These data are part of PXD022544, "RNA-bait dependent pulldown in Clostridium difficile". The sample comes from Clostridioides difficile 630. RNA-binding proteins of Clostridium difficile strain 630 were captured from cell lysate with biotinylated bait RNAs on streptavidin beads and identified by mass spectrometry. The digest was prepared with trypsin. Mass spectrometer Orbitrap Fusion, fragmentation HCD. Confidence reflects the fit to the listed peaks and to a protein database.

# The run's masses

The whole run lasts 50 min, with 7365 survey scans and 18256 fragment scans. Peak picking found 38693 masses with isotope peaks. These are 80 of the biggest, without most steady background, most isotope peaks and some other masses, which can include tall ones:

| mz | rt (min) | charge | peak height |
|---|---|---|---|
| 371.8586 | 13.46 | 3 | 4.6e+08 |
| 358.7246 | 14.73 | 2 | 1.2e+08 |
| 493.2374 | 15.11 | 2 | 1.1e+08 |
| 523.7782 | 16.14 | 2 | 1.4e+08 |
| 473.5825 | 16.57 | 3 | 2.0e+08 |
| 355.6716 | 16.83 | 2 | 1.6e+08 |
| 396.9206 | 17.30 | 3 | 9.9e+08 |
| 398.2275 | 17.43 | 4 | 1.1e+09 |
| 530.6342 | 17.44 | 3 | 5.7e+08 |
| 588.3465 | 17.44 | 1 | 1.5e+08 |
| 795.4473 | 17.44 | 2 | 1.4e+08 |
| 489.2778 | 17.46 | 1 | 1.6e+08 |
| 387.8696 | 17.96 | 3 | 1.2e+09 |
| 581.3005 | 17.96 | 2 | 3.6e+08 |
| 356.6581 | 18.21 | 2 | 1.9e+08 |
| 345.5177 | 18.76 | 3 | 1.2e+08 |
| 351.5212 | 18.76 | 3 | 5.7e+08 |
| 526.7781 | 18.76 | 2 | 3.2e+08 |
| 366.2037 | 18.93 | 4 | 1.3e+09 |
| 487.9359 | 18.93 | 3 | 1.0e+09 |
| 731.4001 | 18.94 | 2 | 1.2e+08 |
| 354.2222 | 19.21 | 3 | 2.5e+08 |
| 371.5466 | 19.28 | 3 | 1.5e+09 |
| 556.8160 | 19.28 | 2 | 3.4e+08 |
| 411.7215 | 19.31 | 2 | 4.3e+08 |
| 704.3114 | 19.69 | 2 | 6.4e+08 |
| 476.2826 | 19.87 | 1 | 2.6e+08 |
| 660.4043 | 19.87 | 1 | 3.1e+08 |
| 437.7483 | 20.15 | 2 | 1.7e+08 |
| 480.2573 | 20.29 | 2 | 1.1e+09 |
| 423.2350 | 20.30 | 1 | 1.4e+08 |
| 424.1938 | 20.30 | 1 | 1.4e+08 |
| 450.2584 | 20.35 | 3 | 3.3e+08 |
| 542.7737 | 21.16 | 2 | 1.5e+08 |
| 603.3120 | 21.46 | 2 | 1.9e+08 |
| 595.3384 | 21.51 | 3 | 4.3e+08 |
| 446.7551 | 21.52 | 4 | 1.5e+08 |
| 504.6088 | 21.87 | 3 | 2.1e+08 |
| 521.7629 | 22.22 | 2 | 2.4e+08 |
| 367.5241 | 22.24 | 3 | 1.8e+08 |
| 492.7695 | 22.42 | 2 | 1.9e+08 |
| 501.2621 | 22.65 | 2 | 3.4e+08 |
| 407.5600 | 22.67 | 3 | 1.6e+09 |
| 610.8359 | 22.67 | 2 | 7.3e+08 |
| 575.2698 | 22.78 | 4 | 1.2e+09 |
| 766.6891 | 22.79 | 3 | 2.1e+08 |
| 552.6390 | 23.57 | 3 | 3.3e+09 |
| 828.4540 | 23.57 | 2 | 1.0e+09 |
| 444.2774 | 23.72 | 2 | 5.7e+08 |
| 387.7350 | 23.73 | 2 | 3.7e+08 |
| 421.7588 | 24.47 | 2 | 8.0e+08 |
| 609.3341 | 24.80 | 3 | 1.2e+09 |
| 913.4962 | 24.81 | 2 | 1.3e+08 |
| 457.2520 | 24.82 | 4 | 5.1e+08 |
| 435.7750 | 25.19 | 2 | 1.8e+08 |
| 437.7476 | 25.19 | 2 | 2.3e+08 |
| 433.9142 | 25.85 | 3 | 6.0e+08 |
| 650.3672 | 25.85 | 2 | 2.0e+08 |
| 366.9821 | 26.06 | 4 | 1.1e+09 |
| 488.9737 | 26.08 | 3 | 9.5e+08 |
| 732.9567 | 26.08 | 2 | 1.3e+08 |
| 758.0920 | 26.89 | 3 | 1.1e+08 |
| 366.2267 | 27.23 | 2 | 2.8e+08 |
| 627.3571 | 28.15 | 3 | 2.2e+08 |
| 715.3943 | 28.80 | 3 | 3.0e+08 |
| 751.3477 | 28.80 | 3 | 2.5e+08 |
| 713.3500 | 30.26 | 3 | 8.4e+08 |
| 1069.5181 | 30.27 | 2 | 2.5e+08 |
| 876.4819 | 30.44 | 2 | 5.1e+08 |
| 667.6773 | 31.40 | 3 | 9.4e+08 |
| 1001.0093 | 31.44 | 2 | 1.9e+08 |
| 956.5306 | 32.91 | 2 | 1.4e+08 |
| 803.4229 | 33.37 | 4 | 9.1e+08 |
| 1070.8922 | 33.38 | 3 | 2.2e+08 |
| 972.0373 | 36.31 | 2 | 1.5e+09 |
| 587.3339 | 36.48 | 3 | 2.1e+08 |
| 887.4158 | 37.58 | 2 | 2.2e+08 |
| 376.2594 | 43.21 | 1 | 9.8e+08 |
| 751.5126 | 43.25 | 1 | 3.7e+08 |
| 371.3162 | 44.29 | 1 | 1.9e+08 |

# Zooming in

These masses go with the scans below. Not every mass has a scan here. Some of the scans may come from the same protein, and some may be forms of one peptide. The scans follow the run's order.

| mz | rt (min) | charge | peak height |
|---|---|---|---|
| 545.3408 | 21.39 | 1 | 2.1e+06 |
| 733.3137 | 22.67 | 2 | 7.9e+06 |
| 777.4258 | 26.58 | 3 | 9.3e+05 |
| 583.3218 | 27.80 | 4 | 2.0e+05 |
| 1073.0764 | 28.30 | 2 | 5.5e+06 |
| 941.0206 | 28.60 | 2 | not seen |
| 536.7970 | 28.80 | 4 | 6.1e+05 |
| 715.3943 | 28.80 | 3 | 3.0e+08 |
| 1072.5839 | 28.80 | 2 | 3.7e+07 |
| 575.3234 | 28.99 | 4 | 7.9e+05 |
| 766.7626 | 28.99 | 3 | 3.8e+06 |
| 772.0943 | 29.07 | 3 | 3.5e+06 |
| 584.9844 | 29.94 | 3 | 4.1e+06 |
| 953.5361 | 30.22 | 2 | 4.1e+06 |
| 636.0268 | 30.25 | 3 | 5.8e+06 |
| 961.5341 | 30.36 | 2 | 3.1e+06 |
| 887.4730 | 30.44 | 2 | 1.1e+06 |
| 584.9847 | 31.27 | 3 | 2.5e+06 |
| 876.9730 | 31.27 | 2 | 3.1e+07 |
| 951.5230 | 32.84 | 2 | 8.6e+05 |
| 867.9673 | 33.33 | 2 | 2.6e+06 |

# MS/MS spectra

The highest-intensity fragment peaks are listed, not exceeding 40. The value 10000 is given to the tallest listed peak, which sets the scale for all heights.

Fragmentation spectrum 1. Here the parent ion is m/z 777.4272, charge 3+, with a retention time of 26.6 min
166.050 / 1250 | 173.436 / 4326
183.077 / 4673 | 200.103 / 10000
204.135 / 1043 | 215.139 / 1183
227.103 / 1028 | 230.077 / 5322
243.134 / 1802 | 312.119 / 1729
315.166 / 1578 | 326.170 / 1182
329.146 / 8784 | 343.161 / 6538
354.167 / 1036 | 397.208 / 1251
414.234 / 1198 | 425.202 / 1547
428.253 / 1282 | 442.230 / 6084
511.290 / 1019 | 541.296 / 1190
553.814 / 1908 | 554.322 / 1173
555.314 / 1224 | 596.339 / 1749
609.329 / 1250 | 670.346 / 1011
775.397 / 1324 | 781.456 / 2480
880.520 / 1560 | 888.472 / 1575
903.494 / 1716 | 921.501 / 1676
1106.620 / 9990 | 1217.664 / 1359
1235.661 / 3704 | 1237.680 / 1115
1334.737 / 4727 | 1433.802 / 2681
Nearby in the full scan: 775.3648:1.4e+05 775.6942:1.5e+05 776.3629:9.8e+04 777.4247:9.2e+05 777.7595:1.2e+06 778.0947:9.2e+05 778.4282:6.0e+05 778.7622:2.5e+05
Proposed peptides:
1. AQELIN(deam)NIVVEPEVGKTYKGK: 70%
2. AQELINN(deam)IVVEPEVGKTYKGK: 25%
The peaks do not settle the modification site.
Peaks accounted for, assuming the first:
200.103,b2
1106.620,y10
329.146,b3
343.161,internal IN(deam)N
442.230,b4
230.077,internal N(deam)N
1334.737,y12
183.077,b2-NH3
1235.661,y11
1433.802,y13
781.456,y7
553.814,y10++
243.134,internal EL
596.339,y5
312.119,b3-NH3
888.472,y16++
880.520,y8
425.202,b4-NH3
1217.664,y11-H2O
609.329,y11-H2O++
555.314,b5
414.234,a4
215.139,internal EL-CO
326.170,internal VEP
204.135,y2
227.103,internal EP
511.290,internal PEVGK
670.346,b6

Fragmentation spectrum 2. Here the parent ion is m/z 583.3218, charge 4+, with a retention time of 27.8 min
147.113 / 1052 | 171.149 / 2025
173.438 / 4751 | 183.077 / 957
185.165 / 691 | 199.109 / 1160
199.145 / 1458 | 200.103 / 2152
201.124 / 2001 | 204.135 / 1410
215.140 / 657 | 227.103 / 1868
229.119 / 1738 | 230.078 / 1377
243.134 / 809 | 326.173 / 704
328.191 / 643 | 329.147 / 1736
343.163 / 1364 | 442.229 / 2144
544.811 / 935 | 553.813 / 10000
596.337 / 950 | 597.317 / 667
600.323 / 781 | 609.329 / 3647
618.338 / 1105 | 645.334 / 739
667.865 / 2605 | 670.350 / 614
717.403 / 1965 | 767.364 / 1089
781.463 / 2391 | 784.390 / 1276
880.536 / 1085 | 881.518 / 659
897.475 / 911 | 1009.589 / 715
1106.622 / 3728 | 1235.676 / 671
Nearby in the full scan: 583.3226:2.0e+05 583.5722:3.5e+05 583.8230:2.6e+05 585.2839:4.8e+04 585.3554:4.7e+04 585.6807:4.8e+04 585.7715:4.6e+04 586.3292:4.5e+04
Proposed peptides:
1. AQELIN(deam)NIVVEPEVGKTYKGK: 60%
2. AQELINN(deam)IVVEPEVGKTYKGK: 35%
The peaks do not settle the modification site.
Peaks accounted for, assuming the first:
553.813,y10++
1106.622,y10
609.329,y11-H2O++
667.865,y12++
781.463,y7
200.103,b2
442.229,b4
171.149,internal VV-CO
201.124,internal IN(deam)-CO
717.403,y13++
227.103,internal EP
229.119,internal IN(deam)
329.147,b3
199.145,internal VV
204.135,y2
230.078,internal N(deam)N
343.163,internal IN(deam)N
784.390,b7
199.109,internal EP-CO
618.338,y11++
767.364,b7-NH3
880.536,y8
147.113,y1
183.077,b2-NH3
596.337,y5
544.811,y10-H2O++
897.475,b8
243.134,internal EL
326.173,internal VEP
1235.676,y11
215.140,internal EL-CO
670.350,b6

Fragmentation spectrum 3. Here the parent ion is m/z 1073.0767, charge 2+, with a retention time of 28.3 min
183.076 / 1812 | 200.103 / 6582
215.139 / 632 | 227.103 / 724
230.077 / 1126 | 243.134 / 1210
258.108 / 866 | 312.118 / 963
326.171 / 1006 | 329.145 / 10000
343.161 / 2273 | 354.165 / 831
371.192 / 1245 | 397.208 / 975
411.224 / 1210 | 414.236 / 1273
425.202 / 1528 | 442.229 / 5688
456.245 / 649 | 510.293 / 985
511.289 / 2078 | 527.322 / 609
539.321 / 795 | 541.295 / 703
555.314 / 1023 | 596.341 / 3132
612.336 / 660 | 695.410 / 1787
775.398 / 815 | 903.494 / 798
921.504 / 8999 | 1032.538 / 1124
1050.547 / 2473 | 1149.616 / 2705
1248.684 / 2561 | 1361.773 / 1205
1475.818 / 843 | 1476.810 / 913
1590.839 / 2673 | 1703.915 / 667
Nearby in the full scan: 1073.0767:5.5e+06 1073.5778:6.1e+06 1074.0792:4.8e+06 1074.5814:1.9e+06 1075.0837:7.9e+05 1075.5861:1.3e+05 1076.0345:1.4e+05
Proposed peptides:
1. AQELIN(deam)NIVVEPEVGKTYK: 55%
2. AQELINN(deam)IVVEPEVGKTYK: 40%
The peaks do not settle the modification site.
Peaks accounted for, assuming the first:
329.145,b3
921.504,y8
200.103,b2
442.229,b4
596.341,y5
1149.616,y10
1590.839,y14
1248.684,y11
1050.547,y9
343.161,internal IN(deam)N
511.289,internal PEVGK
183.076,b2-NH3
695.410,y6
425.202,b4-NH3
414.236,a4
371.192,internal QEL
243.134,internal EL
411.224,y3
1361.773,y12
230.077,internal N(deam)N
1032.538,y9-H2O
555.314,b5
326.171,internal VEP
312.118,b3-NH3
1476.810,y13 M+1
258.108,internal QE
1475.818,y13
903.494,y8-H2O
539.321,y4
227.103,internal EP
1703.915,y15
612.336,internal PEVGKT
456.245,internal LIN(deam)N
215.139,internal EL-CO
527.322,a5

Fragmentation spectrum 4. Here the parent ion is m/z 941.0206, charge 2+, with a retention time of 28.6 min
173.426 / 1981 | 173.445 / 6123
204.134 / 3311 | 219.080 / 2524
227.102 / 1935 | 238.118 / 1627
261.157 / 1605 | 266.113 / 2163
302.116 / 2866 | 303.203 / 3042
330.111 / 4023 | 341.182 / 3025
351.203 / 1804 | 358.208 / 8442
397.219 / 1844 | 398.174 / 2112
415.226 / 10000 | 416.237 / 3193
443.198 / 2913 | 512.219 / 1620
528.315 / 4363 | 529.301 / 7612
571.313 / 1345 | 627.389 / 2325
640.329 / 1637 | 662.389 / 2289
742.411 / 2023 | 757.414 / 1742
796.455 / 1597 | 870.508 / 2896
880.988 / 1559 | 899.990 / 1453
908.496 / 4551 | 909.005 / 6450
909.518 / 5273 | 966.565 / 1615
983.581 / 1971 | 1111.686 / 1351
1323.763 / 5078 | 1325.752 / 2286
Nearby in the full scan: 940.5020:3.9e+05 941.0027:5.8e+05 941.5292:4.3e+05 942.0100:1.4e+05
Proposed peptides:
1. KAQ(deam)ELINNIVVEPEVGK: 55%
2. KAQELINN(deam)IVVEPEVGK: 5%
The peaks do not settle the modification site.
Peaks accounted for, assuming the first:
415.226,y4-NH3
529.301,y5
204.134,y2
303.203,y3
757.414,y7
640.329,y6-H2O
571.313,b5

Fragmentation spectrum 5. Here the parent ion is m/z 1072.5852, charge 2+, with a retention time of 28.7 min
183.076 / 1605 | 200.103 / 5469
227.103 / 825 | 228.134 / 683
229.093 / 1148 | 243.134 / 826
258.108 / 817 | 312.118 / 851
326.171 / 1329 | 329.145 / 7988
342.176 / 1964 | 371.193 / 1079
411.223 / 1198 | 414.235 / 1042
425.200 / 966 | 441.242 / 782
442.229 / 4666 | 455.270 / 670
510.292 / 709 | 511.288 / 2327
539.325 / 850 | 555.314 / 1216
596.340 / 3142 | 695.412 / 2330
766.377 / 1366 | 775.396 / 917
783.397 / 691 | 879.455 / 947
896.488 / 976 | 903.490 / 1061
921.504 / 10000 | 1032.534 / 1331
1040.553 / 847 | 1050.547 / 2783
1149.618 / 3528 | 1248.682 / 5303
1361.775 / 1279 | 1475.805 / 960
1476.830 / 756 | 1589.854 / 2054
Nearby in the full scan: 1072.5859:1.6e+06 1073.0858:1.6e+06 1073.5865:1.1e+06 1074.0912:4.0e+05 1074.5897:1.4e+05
Proposed peptides:
1. AQELINNIVVEPEVGKTYK: 99%
Peaks accounted for:
921.504,y8
329.145,b3
200.103,b2
1248.682,y11
442.229,b4
1149.618,y10
596.340,y5
1050.547,y9
695.412,y6
511.288,internal PEVGK
1589.854,y14
342.176,internal INN
183.076,b2-NH3
766.377,b7-NH3
1032.534,y9-H2O
326.171,internal VEP
1361.775,y12
555.314,b5
411.223,y3
229.093,internal NN
371.193,internal QEL
903.490,y8-H2O
414.235,a4
896.488,b8
425.200,b4-NH3
1475.805,y13
879.455,b8-NH3
312.118,b3-NH3
539.325,y4
243.134,internal EL
227.103,internal EP
258.108,internal QE
441.242,internal NNIV
783.397,b7
228.134,internal IN

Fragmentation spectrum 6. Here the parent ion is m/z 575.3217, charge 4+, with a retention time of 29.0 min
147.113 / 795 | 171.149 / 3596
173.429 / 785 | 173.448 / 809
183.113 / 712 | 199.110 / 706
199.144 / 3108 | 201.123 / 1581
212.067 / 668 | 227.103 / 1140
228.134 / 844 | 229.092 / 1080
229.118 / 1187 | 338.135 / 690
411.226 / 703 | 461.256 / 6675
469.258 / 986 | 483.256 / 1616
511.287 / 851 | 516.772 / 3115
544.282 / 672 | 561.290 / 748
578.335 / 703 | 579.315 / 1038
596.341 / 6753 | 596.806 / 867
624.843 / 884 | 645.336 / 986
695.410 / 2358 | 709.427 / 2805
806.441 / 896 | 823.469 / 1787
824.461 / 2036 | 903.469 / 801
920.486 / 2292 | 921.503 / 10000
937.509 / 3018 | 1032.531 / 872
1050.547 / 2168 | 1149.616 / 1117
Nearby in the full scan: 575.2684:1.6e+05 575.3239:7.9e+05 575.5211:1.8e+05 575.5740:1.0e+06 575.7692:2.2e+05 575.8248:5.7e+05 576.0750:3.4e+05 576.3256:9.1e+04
Relative to scan 5, the neutral mass is about 154.10 Da heavier. Recurring here: scan 5's y3, y6, y8, y9 and y10. Shifted by that mass: scan 5's b3 to 483.256 (b4 here), b4 to 596.341 (b5 here), b5 to 709.427 (b6 here), b7 to 937.509 (b8 here).
Proposed peptides:
1. (+26)-KAQELINNIVVEPEVGKTYK: 80%
Peaks accounted for:
921.503,y8
596.341,b5
461.256,y8++
171.149,internal VV-CO
516.772,y9-H2O++
199.144,internal VV
937.509,b8
709.427,b6
695.410,y6
920.486,b8-NH3
1050.547,y9
824.461,y7
823.469,b7
483.256,b4
201.123,internal VE-CO
229.118,internal VE
227.103,internal EP
1149.616,y10
229.092,internal NN
579.315,b5-NH3
469.258,b8++
806.441,b7-NH3
624.843,y11++
1032.531,y9-H2O
511.287,internal PEVGK
228.134,internal IN
147.113,y1
411.226,y3
578.335,b5-H2O

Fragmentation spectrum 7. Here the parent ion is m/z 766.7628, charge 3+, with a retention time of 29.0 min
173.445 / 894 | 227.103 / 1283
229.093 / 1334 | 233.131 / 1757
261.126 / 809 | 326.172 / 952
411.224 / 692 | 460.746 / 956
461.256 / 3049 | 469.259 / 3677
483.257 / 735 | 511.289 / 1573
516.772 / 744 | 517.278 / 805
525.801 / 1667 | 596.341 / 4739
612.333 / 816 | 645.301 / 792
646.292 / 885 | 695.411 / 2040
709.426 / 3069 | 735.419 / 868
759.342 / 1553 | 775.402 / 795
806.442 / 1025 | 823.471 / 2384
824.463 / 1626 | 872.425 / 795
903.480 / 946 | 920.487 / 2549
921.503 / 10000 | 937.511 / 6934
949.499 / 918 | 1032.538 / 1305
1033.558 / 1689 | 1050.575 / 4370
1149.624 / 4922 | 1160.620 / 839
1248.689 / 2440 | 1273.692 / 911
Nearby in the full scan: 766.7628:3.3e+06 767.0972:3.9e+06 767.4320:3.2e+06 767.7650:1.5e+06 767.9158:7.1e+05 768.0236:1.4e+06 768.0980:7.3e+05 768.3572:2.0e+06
Against scan 5, this peptide measures about 154.11 Da heavier. Shared peaks include that scan's y3, y6, y8, y10 and y11. Shifted by that mass: scan 5's b3 to 483.257 (b4 here), b4 to 596.341 (b5 here), b5 to 709.426 (b6 here), b7 to 937.511 (b8 here).
Proposed peptides:
1. (+26)-KAQELINNIVVEPEVGKTYK: 90%
Peaks accounted for:
921.503,y8
937.511,b8
1149.624,y10
596.341,b5
469.259,b8++
709.426,b6
461.256,y8++
920.487,b8-NH3
1248.689,y11
823.471,b7
695.411,y6
1033.558,b9-NH3
525.801,b9++
511.289,internal PEVGK
229.093,internal NN
1032.538,y9-H2O
227.103,internal EP
806.442,b7-NH3
460.746,b8-NH3++
326.172,internal VEP
612.333,internal PEVGKT
517.278,y9-H2O++ M+1
516.772,y9-H2O++
483.257,b4
411.224,y3

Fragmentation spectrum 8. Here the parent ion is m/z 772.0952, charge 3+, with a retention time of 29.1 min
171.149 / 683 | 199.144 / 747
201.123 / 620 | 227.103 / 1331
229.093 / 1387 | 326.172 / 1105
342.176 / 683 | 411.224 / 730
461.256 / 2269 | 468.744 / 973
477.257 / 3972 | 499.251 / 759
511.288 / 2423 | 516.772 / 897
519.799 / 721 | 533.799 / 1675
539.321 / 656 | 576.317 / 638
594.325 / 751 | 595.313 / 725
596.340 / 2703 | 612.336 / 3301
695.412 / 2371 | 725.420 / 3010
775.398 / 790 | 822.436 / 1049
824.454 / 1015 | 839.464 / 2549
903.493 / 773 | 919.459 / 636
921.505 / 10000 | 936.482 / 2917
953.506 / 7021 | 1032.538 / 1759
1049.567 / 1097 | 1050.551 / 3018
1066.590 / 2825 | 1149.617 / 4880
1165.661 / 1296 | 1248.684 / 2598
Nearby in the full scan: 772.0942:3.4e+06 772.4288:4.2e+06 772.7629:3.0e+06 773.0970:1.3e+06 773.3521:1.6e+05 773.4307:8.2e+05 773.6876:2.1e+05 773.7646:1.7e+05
Compared with scan 7, this peptide measures about 16.00 Da heavier. Shared peaks include scan 7's y3, y6, y8, y8++, y10 and y11. Moved by the same mass: scan 7's b4 to 499.251, b5 to 612.336, b6 to 725.420, b7 to 839.464, b8 to 953.506.
Proposed peptides:
1. (ac)-KAQELINNIVVEPEVGKTYK: 90%
Peaks accounted for:
921.505,y8
953.506,b8
1149.617,y10
477.257,b8++
612.336,b5
1050.551,y9
725.420,b6
936.482,b8-NH3
1066.590,b9
596.340,y5
1248.684,y11
839.464,b7
511.288,internal PEVGK
695.412,y6
461.256,y8++
1032.538,y9-H2O
533.799,b9++
229.093,internal NN
227.103,internal EP
1165.661,b10
326.172,internal VEP
1049.567,b9-NH3
822.436,b7-NH3
824.454,y7
468.744,b8-NH3++
516.772,y9-H2O++
903.493,y8-H2O
499.251,b4
594.325,b5-H2O
199.144,internal VV
411.224,y3
595.313,b5-NH3
171.149,internal VV-CO
342.176,internal INN
539.321,y4

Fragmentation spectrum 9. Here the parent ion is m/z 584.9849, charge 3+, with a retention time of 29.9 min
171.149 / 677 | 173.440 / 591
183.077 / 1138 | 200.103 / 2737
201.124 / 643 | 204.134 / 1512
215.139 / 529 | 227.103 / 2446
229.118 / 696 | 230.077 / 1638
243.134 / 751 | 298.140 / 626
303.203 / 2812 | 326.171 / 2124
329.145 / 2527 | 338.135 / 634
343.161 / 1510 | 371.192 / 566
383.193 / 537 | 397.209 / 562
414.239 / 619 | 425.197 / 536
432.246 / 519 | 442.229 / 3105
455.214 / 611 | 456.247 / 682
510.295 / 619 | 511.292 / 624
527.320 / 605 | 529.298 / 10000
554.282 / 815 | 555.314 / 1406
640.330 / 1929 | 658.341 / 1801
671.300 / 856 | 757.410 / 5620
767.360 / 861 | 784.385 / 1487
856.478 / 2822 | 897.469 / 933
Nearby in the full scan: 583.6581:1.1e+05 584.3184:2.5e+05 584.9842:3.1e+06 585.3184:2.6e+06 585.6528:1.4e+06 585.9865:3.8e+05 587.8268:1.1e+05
Against scan 5, the neutral mass is about 391.22 Da lighter. Shared peaks include scan 5's b2, b3, b4 and b5.
Proposed peptides:
1. AQELINN(deam)IVVEPEVGK: 65%
2. AQELIN(deam)NIVVEPEVGK: 35%
The peaks do not settle the modification site.
Peaks accounted for, assuming the first:
529.298,y5
757.410,y7
442.229,b4
856.478,y8
303.203,y3
200.103,b2
329.145,b3
227.103,internal EP
326.171,internal VEP
640.330,y6-H2O
658.341,y6
230.077,internal NN(deam)
204.134,y2
343.161,internal INN(deam)
784.385,b7
555.314,b5
183.077,b2-NH3
897.469,b8
767.360,b7-NH3
243.134,internal EL
229.118,internal N(deam)I
456.247,internal LINN(deam)
201.124,internal N(deam)I-CO
511.292,y5-H2O
414.239,y4-H2O
455.214,internal VEPE
527.320,a5
371.192,internal QEL
383.193,internal PEVG
215.139,internal EL-CO
432.246,y4

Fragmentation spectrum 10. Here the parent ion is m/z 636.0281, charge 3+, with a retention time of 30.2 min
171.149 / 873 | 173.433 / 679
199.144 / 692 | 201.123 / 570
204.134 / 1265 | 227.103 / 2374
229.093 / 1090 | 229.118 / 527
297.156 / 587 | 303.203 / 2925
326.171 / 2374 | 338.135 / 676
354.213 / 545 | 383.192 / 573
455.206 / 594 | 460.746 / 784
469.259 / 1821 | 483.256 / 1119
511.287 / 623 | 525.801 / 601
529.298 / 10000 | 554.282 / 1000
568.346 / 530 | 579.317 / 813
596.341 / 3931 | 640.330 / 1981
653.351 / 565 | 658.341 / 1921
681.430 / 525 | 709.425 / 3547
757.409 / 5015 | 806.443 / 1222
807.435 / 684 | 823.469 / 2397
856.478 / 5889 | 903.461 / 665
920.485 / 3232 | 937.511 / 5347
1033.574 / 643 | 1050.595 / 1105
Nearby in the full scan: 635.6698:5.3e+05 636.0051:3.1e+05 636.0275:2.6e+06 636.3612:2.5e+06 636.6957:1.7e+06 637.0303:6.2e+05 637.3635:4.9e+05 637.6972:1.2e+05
Relative to scan 7, the neutral mass is about 392.20 Da lighter. The peaks in common include that scan's b4, b5, b6, b7, b8, b8++ and b9++. Moved by the same mass: scan 7's y6 to 303.203 (y3 here), y8 to 529.298 (y5 here), y10 to 757.409 (y7 here), y11 to 856.478 (y8 here).
Proposed peptides:
1. (+26)-KAQELINNIVVEPEVGK: 85%
Peaks accounted for:
529.298,y5
856.478,y8
937.511,b8
757.409,y7
596.341,b5
709.425,b6
920.485,b8-NH3
303.203,y3
823.469,b7
227.103,internal EP
326.171,internal VEP
640.330,y6-H2O
658.341,y6
469.259,b8++
204.134,y2
806.443,b7-NH3
483.256,b4
1050.595,b9
229.093,internal NN
171.149,internal VV-CO
579.317,b5-NH3
460.746,b8-NH3++
199.144,internal VV
1033.574,b9-NH3
511.287,y5-H2O
525.801,b9++
383.192,internal PEVG
201.123,internal VE-CO
354.213,b3
568.346,a5
229.118,internal VE
681.430,a6

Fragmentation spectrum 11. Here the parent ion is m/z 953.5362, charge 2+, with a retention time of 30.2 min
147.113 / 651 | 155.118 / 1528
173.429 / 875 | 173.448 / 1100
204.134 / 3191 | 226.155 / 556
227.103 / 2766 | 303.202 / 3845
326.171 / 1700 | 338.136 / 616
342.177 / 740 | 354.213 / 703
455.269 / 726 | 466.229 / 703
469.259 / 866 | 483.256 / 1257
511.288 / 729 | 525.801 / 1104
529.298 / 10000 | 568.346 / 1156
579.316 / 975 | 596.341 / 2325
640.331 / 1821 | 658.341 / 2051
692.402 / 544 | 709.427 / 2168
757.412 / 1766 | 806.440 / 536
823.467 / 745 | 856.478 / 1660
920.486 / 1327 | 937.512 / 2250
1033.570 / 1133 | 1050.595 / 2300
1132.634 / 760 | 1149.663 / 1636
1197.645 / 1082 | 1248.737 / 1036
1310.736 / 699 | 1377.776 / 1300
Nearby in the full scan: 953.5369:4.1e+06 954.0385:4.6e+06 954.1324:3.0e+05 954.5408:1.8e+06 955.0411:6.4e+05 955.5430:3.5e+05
Same neutral mass as scan 10, at another charge and at about the same time. Recurring here: scan 10's b9, b9++, y2, y3, y5, y6, y7 and y8.
Proposed peptides:
1. (+26)-KAQELINNIVVEPEVGK: 90%
Peaks accounted for:
529.298,y5
303.202,y3
204.134,y2
227.103,internal EP
596.341,b5
1050.595,b9
937.512,b8
709.427,b6
658.341,y6
640.331,y6-H2O
757.412,y7
326.171,internal VEP
856.478,y8
1149.663,b10
155.118,b1
920.486,b8-NH3
1377.776,b12
483.256,b4
568.346,a5
1033.570,b9-NH3
525.801,b9++
1197.645,y11
1248.737,b11
579.316,b5-NH3
469.259,b8++
1132.634,b10-NH3
823.467,b7
342.177,internal INN
511.288,y5-H2O
466.229,b4-NH3
354.213,b3
1310.736,y12
147.113,y1
226.155,b2
692.402,b6-NH3
806.440,b7-NH3

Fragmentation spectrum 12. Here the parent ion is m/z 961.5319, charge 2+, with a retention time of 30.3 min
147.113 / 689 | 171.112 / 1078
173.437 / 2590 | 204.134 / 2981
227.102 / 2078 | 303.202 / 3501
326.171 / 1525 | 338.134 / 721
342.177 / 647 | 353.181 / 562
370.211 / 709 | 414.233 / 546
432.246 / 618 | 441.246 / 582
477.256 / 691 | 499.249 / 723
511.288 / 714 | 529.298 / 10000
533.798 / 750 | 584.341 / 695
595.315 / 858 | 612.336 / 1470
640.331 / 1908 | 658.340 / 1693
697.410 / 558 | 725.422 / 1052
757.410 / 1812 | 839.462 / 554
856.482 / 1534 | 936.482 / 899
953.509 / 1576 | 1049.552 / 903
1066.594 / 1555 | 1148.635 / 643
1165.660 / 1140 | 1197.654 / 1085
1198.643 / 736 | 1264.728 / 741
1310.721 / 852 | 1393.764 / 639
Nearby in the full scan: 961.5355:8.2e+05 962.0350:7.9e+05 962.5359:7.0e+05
Relative to scan 8, this peptide measures about 392.21 Da lighter. Shared peaks include that scan's b5, b6, b7, b8, b8++, b9, b9++ and b10. Shifted by that mass: scan 8's y6 to 303.202 (y3 here), y7 to 432.246 (y4 here), y8 to 529.298 (y5 here), y9 to 658.340 (y6 here), y10 to 757.410 (y7 here).
Proposed peptides:
1. (ac)-KAQELINNIVVEPEVGK: 90%
Peaks accounted for:
529.298,y5
303.202,y3
204.134,y2
227.102,internal EP
640.331,y6-H2O
757.410,y7
658.340,y6
953.509,b8
1066.594,b9
856.482,y8
326.171,internal VEP
612.336,b5
1165.660,b10
1197.654,y11
171.112,b1
725.422,b6
1049.552,b9-NH3
936.482,b8-NH3
595.315,b5-NH3
1310.721,y12
533.798,b9++
1264.728,b11
499.249,b4
511.288,y5-H2O
370.211,b3
584.341,a5
477.256,b8++
147.113,y1
342.177,internal INN
1148.635,b10-NH3
1393.764,b12
432.246,y4
441.246,internal NNIV
353.181,b3-NH3
839.462,b7
414.233,y4-H2O

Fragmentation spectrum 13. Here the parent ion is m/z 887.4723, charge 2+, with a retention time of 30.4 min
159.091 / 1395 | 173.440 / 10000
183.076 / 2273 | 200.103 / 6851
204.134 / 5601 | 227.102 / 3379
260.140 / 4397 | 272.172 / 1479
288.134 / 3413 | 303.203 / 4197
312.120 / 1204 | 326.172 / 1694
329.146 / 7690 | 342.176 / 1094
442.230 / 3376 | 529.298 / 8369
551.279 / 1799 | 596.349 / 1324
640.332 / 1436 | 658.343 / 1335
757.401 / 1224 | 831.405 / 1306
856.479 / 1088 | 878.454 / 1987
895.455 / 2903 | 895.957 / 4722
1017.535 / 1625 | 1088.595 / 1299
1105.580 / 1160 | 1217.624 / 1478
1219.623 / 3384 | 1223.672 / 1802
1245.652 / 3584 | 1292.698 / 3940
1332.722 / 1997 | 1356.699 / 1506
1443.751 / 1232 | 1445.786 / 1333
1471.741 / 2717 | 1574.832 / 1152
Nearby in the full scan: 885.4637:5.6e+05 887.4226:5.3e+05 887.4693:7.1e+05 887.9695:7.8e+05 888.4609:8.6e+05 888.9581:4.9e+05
Proposed peptides: no confident match

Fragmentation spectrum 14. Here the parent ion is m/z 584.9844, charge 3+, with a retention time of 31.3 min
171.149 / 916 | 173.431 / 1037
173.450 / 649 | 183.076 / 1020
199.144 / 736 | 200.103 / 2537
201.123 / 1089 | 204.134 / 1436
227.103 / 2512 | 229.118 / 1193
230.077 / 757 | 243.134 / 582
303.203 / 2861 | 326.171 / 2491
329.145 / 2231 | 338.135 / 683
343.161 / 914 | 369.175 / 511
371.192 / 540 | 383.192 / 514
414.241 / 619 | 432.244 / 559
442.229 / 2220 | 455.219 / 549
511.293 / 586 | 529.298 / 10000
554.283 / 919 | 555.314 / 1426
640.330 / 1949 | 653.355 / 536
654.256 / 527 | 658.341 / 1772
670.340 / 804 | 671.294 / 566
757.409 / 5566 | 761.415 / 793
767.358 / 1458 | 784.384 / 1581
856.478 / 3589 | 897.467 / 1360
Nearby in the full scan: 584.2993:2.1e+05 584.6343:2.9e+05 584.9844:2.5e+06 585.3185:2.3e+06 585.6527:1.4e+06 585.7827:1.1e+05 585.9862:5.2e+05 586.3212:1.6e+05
Against scan 5, this peptide measures about 391.22 Da lighter. The peaks in common include scan 5's b2, b3, b4 and b5.
Proposed peptides:
1. AQELIN(deam)NIVVEPEVGK: 90%
2. AQELINN(deam)IVVEPEVGK: 10%
The peaks do not settle the modification site.
Peaks accounted for, assuming the first:
529.298,y5
757.409,y7
856.478,y8
303.203,y3
200.103,b2
227.103,internal EP
326.171,internal VEP
329.145,b3
442.229,b4
640.330,y6-H2O
658.341,y6
784.384,b7
767.358,b7-NH3
204.134,y2
555.314,b5
897.467,b8
229.118,internal IN(deam)
201.123,internal IN(deam)-CO
183.076,b2-NH3
171.149,internal VV-CO
343.161,internal IN(deam)N
670.340,b6
230.077,internal N(deam)N
199.144,internal VV
511.293,y5-H2O
243.134,internal EL
432.244,y4
371.192,internal QEL
383.192,internal PEVG

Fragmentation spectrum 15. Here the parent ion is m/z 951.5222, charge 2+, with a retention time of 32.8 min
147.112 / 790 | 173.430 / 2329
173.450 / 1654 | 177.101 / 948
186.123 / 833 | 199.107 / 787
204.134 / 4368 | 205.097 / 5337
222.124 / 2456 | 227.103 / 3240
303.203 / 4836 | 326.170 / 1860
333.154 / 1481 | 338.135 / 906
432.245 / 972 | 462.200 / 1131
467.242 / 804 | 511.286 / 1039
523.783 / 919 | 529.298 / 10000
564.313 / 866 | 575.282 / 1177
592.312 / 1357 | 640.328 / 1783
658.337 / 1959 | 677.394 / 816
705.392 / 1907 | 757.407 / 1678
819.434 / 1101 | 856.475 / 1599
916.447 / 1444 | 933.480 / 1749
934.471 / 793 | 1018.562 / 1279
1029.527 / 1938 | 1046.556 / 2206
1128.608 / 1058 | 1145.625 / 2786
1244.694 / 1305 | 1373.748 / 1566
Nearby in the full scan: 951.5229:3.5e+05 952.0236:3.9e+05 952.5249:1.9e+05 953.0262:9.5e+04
Compared with scan 11, the neutral mass is about 4.03 Da lighter. Recurring here: that scan's y1, y2, y3, y5, y6, y7 and y8. Shifted by that mass, divided by the ion's charge: scan 11's b5 to 592.312, b6 to 705.392, b7 to 819.434, b8 to 933.480, b8++ to 467.242.
Proposed peptides:
1. KAQELINNIVVEPEVGK and a sodium ion in place of a proton (+21.982 Da), position not fixed by the fragments: 90%
Peaks accounted for:
529.298,y5
303.203,y3
204.134,y2
227.103,internal EP
1145.625,b10
1046.556,b9
658.337,y6
1029.527,b9-NH3
705.392,b6
326.170,internal VEP
640.328,y6-H2O
933.480,b8
757.407,y7
856.475,y8
1373.748,b12
916.447,b8-NH3
592.312,b5
1244.694,b11
1018.562,a9
575.282,b5-NH3
462.200,b4-NH3
819.434,b7
1128.608,b10-NH3
511.286,y5-H2O
432.245,y4
523.783,b9++
564.313,b10-H2O++
186.123,y2-H2O
677.394,a6
467.242,b8++
147.112,y1
199.107,internal EP-CO

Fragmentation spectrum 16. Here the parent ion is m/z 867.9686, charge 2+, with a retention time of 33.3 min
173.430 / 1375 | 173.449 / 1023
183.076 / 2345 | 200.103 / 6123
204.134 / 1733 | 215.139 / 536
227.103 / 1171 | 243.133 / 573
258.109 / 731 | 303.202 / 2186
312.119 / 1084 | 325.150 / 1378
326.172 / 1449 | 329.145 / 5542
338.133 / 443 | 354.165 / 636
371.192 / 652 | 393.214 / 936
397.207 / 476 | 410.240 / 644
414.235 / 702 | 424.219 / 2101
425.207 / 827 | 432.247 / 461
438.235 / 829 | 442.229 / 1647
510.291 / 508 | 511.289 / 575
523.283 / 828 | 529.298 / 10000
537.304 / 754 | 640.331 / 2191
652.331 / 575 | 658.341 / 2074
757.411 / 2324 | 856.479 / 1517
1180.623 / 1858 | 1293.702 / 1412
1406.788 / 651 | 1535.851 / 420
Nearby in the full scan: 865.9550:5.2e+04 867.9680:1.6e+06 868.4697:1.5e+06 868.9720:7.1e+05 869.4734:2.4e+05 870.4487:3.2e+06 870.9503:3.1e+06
Proposed peptides:
1. AQELIN(-nh3)NIVVEPEVGK: 50%
2. AQELINN(-nh3)IVVEPEVGK: 25%
The peaks do not settle the modification site.
Peaks accounted for, assuming the first:
529.298,y5
200.103,b2
329.145,b3
183.076,b2-NH3
757.411,y7
640.331,y6-H2O
303.202,y3
424.219,b4-H2O
658.341,y6
1180.623,y11
204.134,y2
442.229,b4
856.479,y8
326.172,internal VEP
1293.702,y12
325.150,internal IN(-nh3)N
227.103,internal EP
312.119,b3-NH3
438.235,internal LIN(-nh3)N
425.207,b4-NH3
537.304,b5-H2O
258.109,internal QE
414.235,y4-H2O
371.192,internal QEL
1406.788,y13
511.289,y5-H2O
652.331,b6
243.133,internal EL
215.139,internal EL-CO
432.247,y4

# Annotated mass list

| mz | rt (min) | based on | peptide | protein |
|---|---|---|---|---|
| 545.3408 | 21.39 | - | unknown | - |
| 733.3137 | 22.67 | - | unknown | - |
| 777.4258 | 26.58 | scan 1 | AQELIN(deam)NIVVEPEVGKTYKGK (site uncertain) | pnp |
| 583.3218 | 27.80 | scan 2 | AQELIN(deam)NIVVEPEVGKTYKGK (site uncertain) | pnp |
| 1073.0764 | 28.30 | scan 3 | AQELIN(deam)NIVVEPEVGKTYK (site uncertain) | pnp |
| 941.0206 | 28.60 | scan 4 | KAQ(deam)ELINNIVVEPEVGK (uncertain) | pnp, if the peptide is right |
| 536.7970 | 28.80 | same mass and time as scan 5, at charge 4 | AQELINNIVVEPEVGKTYK | pnp |
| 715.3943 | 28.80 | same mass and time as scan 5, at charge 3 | AQELINNIVVEPEVGKTYK | pnp |
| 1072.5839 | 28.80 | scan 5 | AQELINNIVVEPEVGKTYK | pnp |
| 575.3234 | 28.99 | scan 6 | (+26)-KAQELINNIVVEPEVGKTYK (uncertain) | pnp, if the peptide is right |
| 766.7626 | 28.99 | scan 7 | (+26)-KAQELINNIVVEPEVGKTYK | pnp |
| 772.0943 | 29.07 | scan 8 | (ac)-KAQELINNIVVEPEVGKTYK | pnp |
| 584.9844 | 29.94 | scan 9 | AQELINN(deam)IVVEPEVGK (site uncertain) | pnp |
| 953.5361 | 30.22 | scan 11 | (+26)-KAQELINNIVVEPEVGK | pnp |
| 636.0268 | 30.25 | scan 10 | (+26)-KAQELINNIVVEPEVGK | pnp |
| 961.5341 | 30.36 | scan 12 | (ac)-KAQELINNIVVEPEVGK | pnp |
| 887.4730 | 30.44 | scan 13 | unknown | - |
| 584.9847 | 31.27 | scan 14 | AQELIN(deam)NIVVEPEVGK (site uncertain) | pnp |
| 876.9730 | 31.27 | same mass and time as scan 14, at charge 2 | AQELIN(deam)NIVVEPEVGK (site uncertain) | pnp |
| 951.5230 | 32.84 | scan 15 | KAQELINNIVVEPEVGK and a sodium ion in place of a proton (+21.982 Da), position not fixed by the fragments | pnp |
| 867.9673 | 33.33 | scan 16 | AQELIN(-nh3)NIVVEPEVGK (only a guess) | pnp, if the peptide is right |

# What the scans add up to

- Scans 1, 2, 3, 5, 7, 8, 9, 10, 11, 12, 14 and 15: 5 peptides of Polyribonucleotide nucleotidyltransferase (pnp, Q18BI4). These scans cover residues 609-630 of its 703 residues. Scans 4, 6 and 16 may belong here too.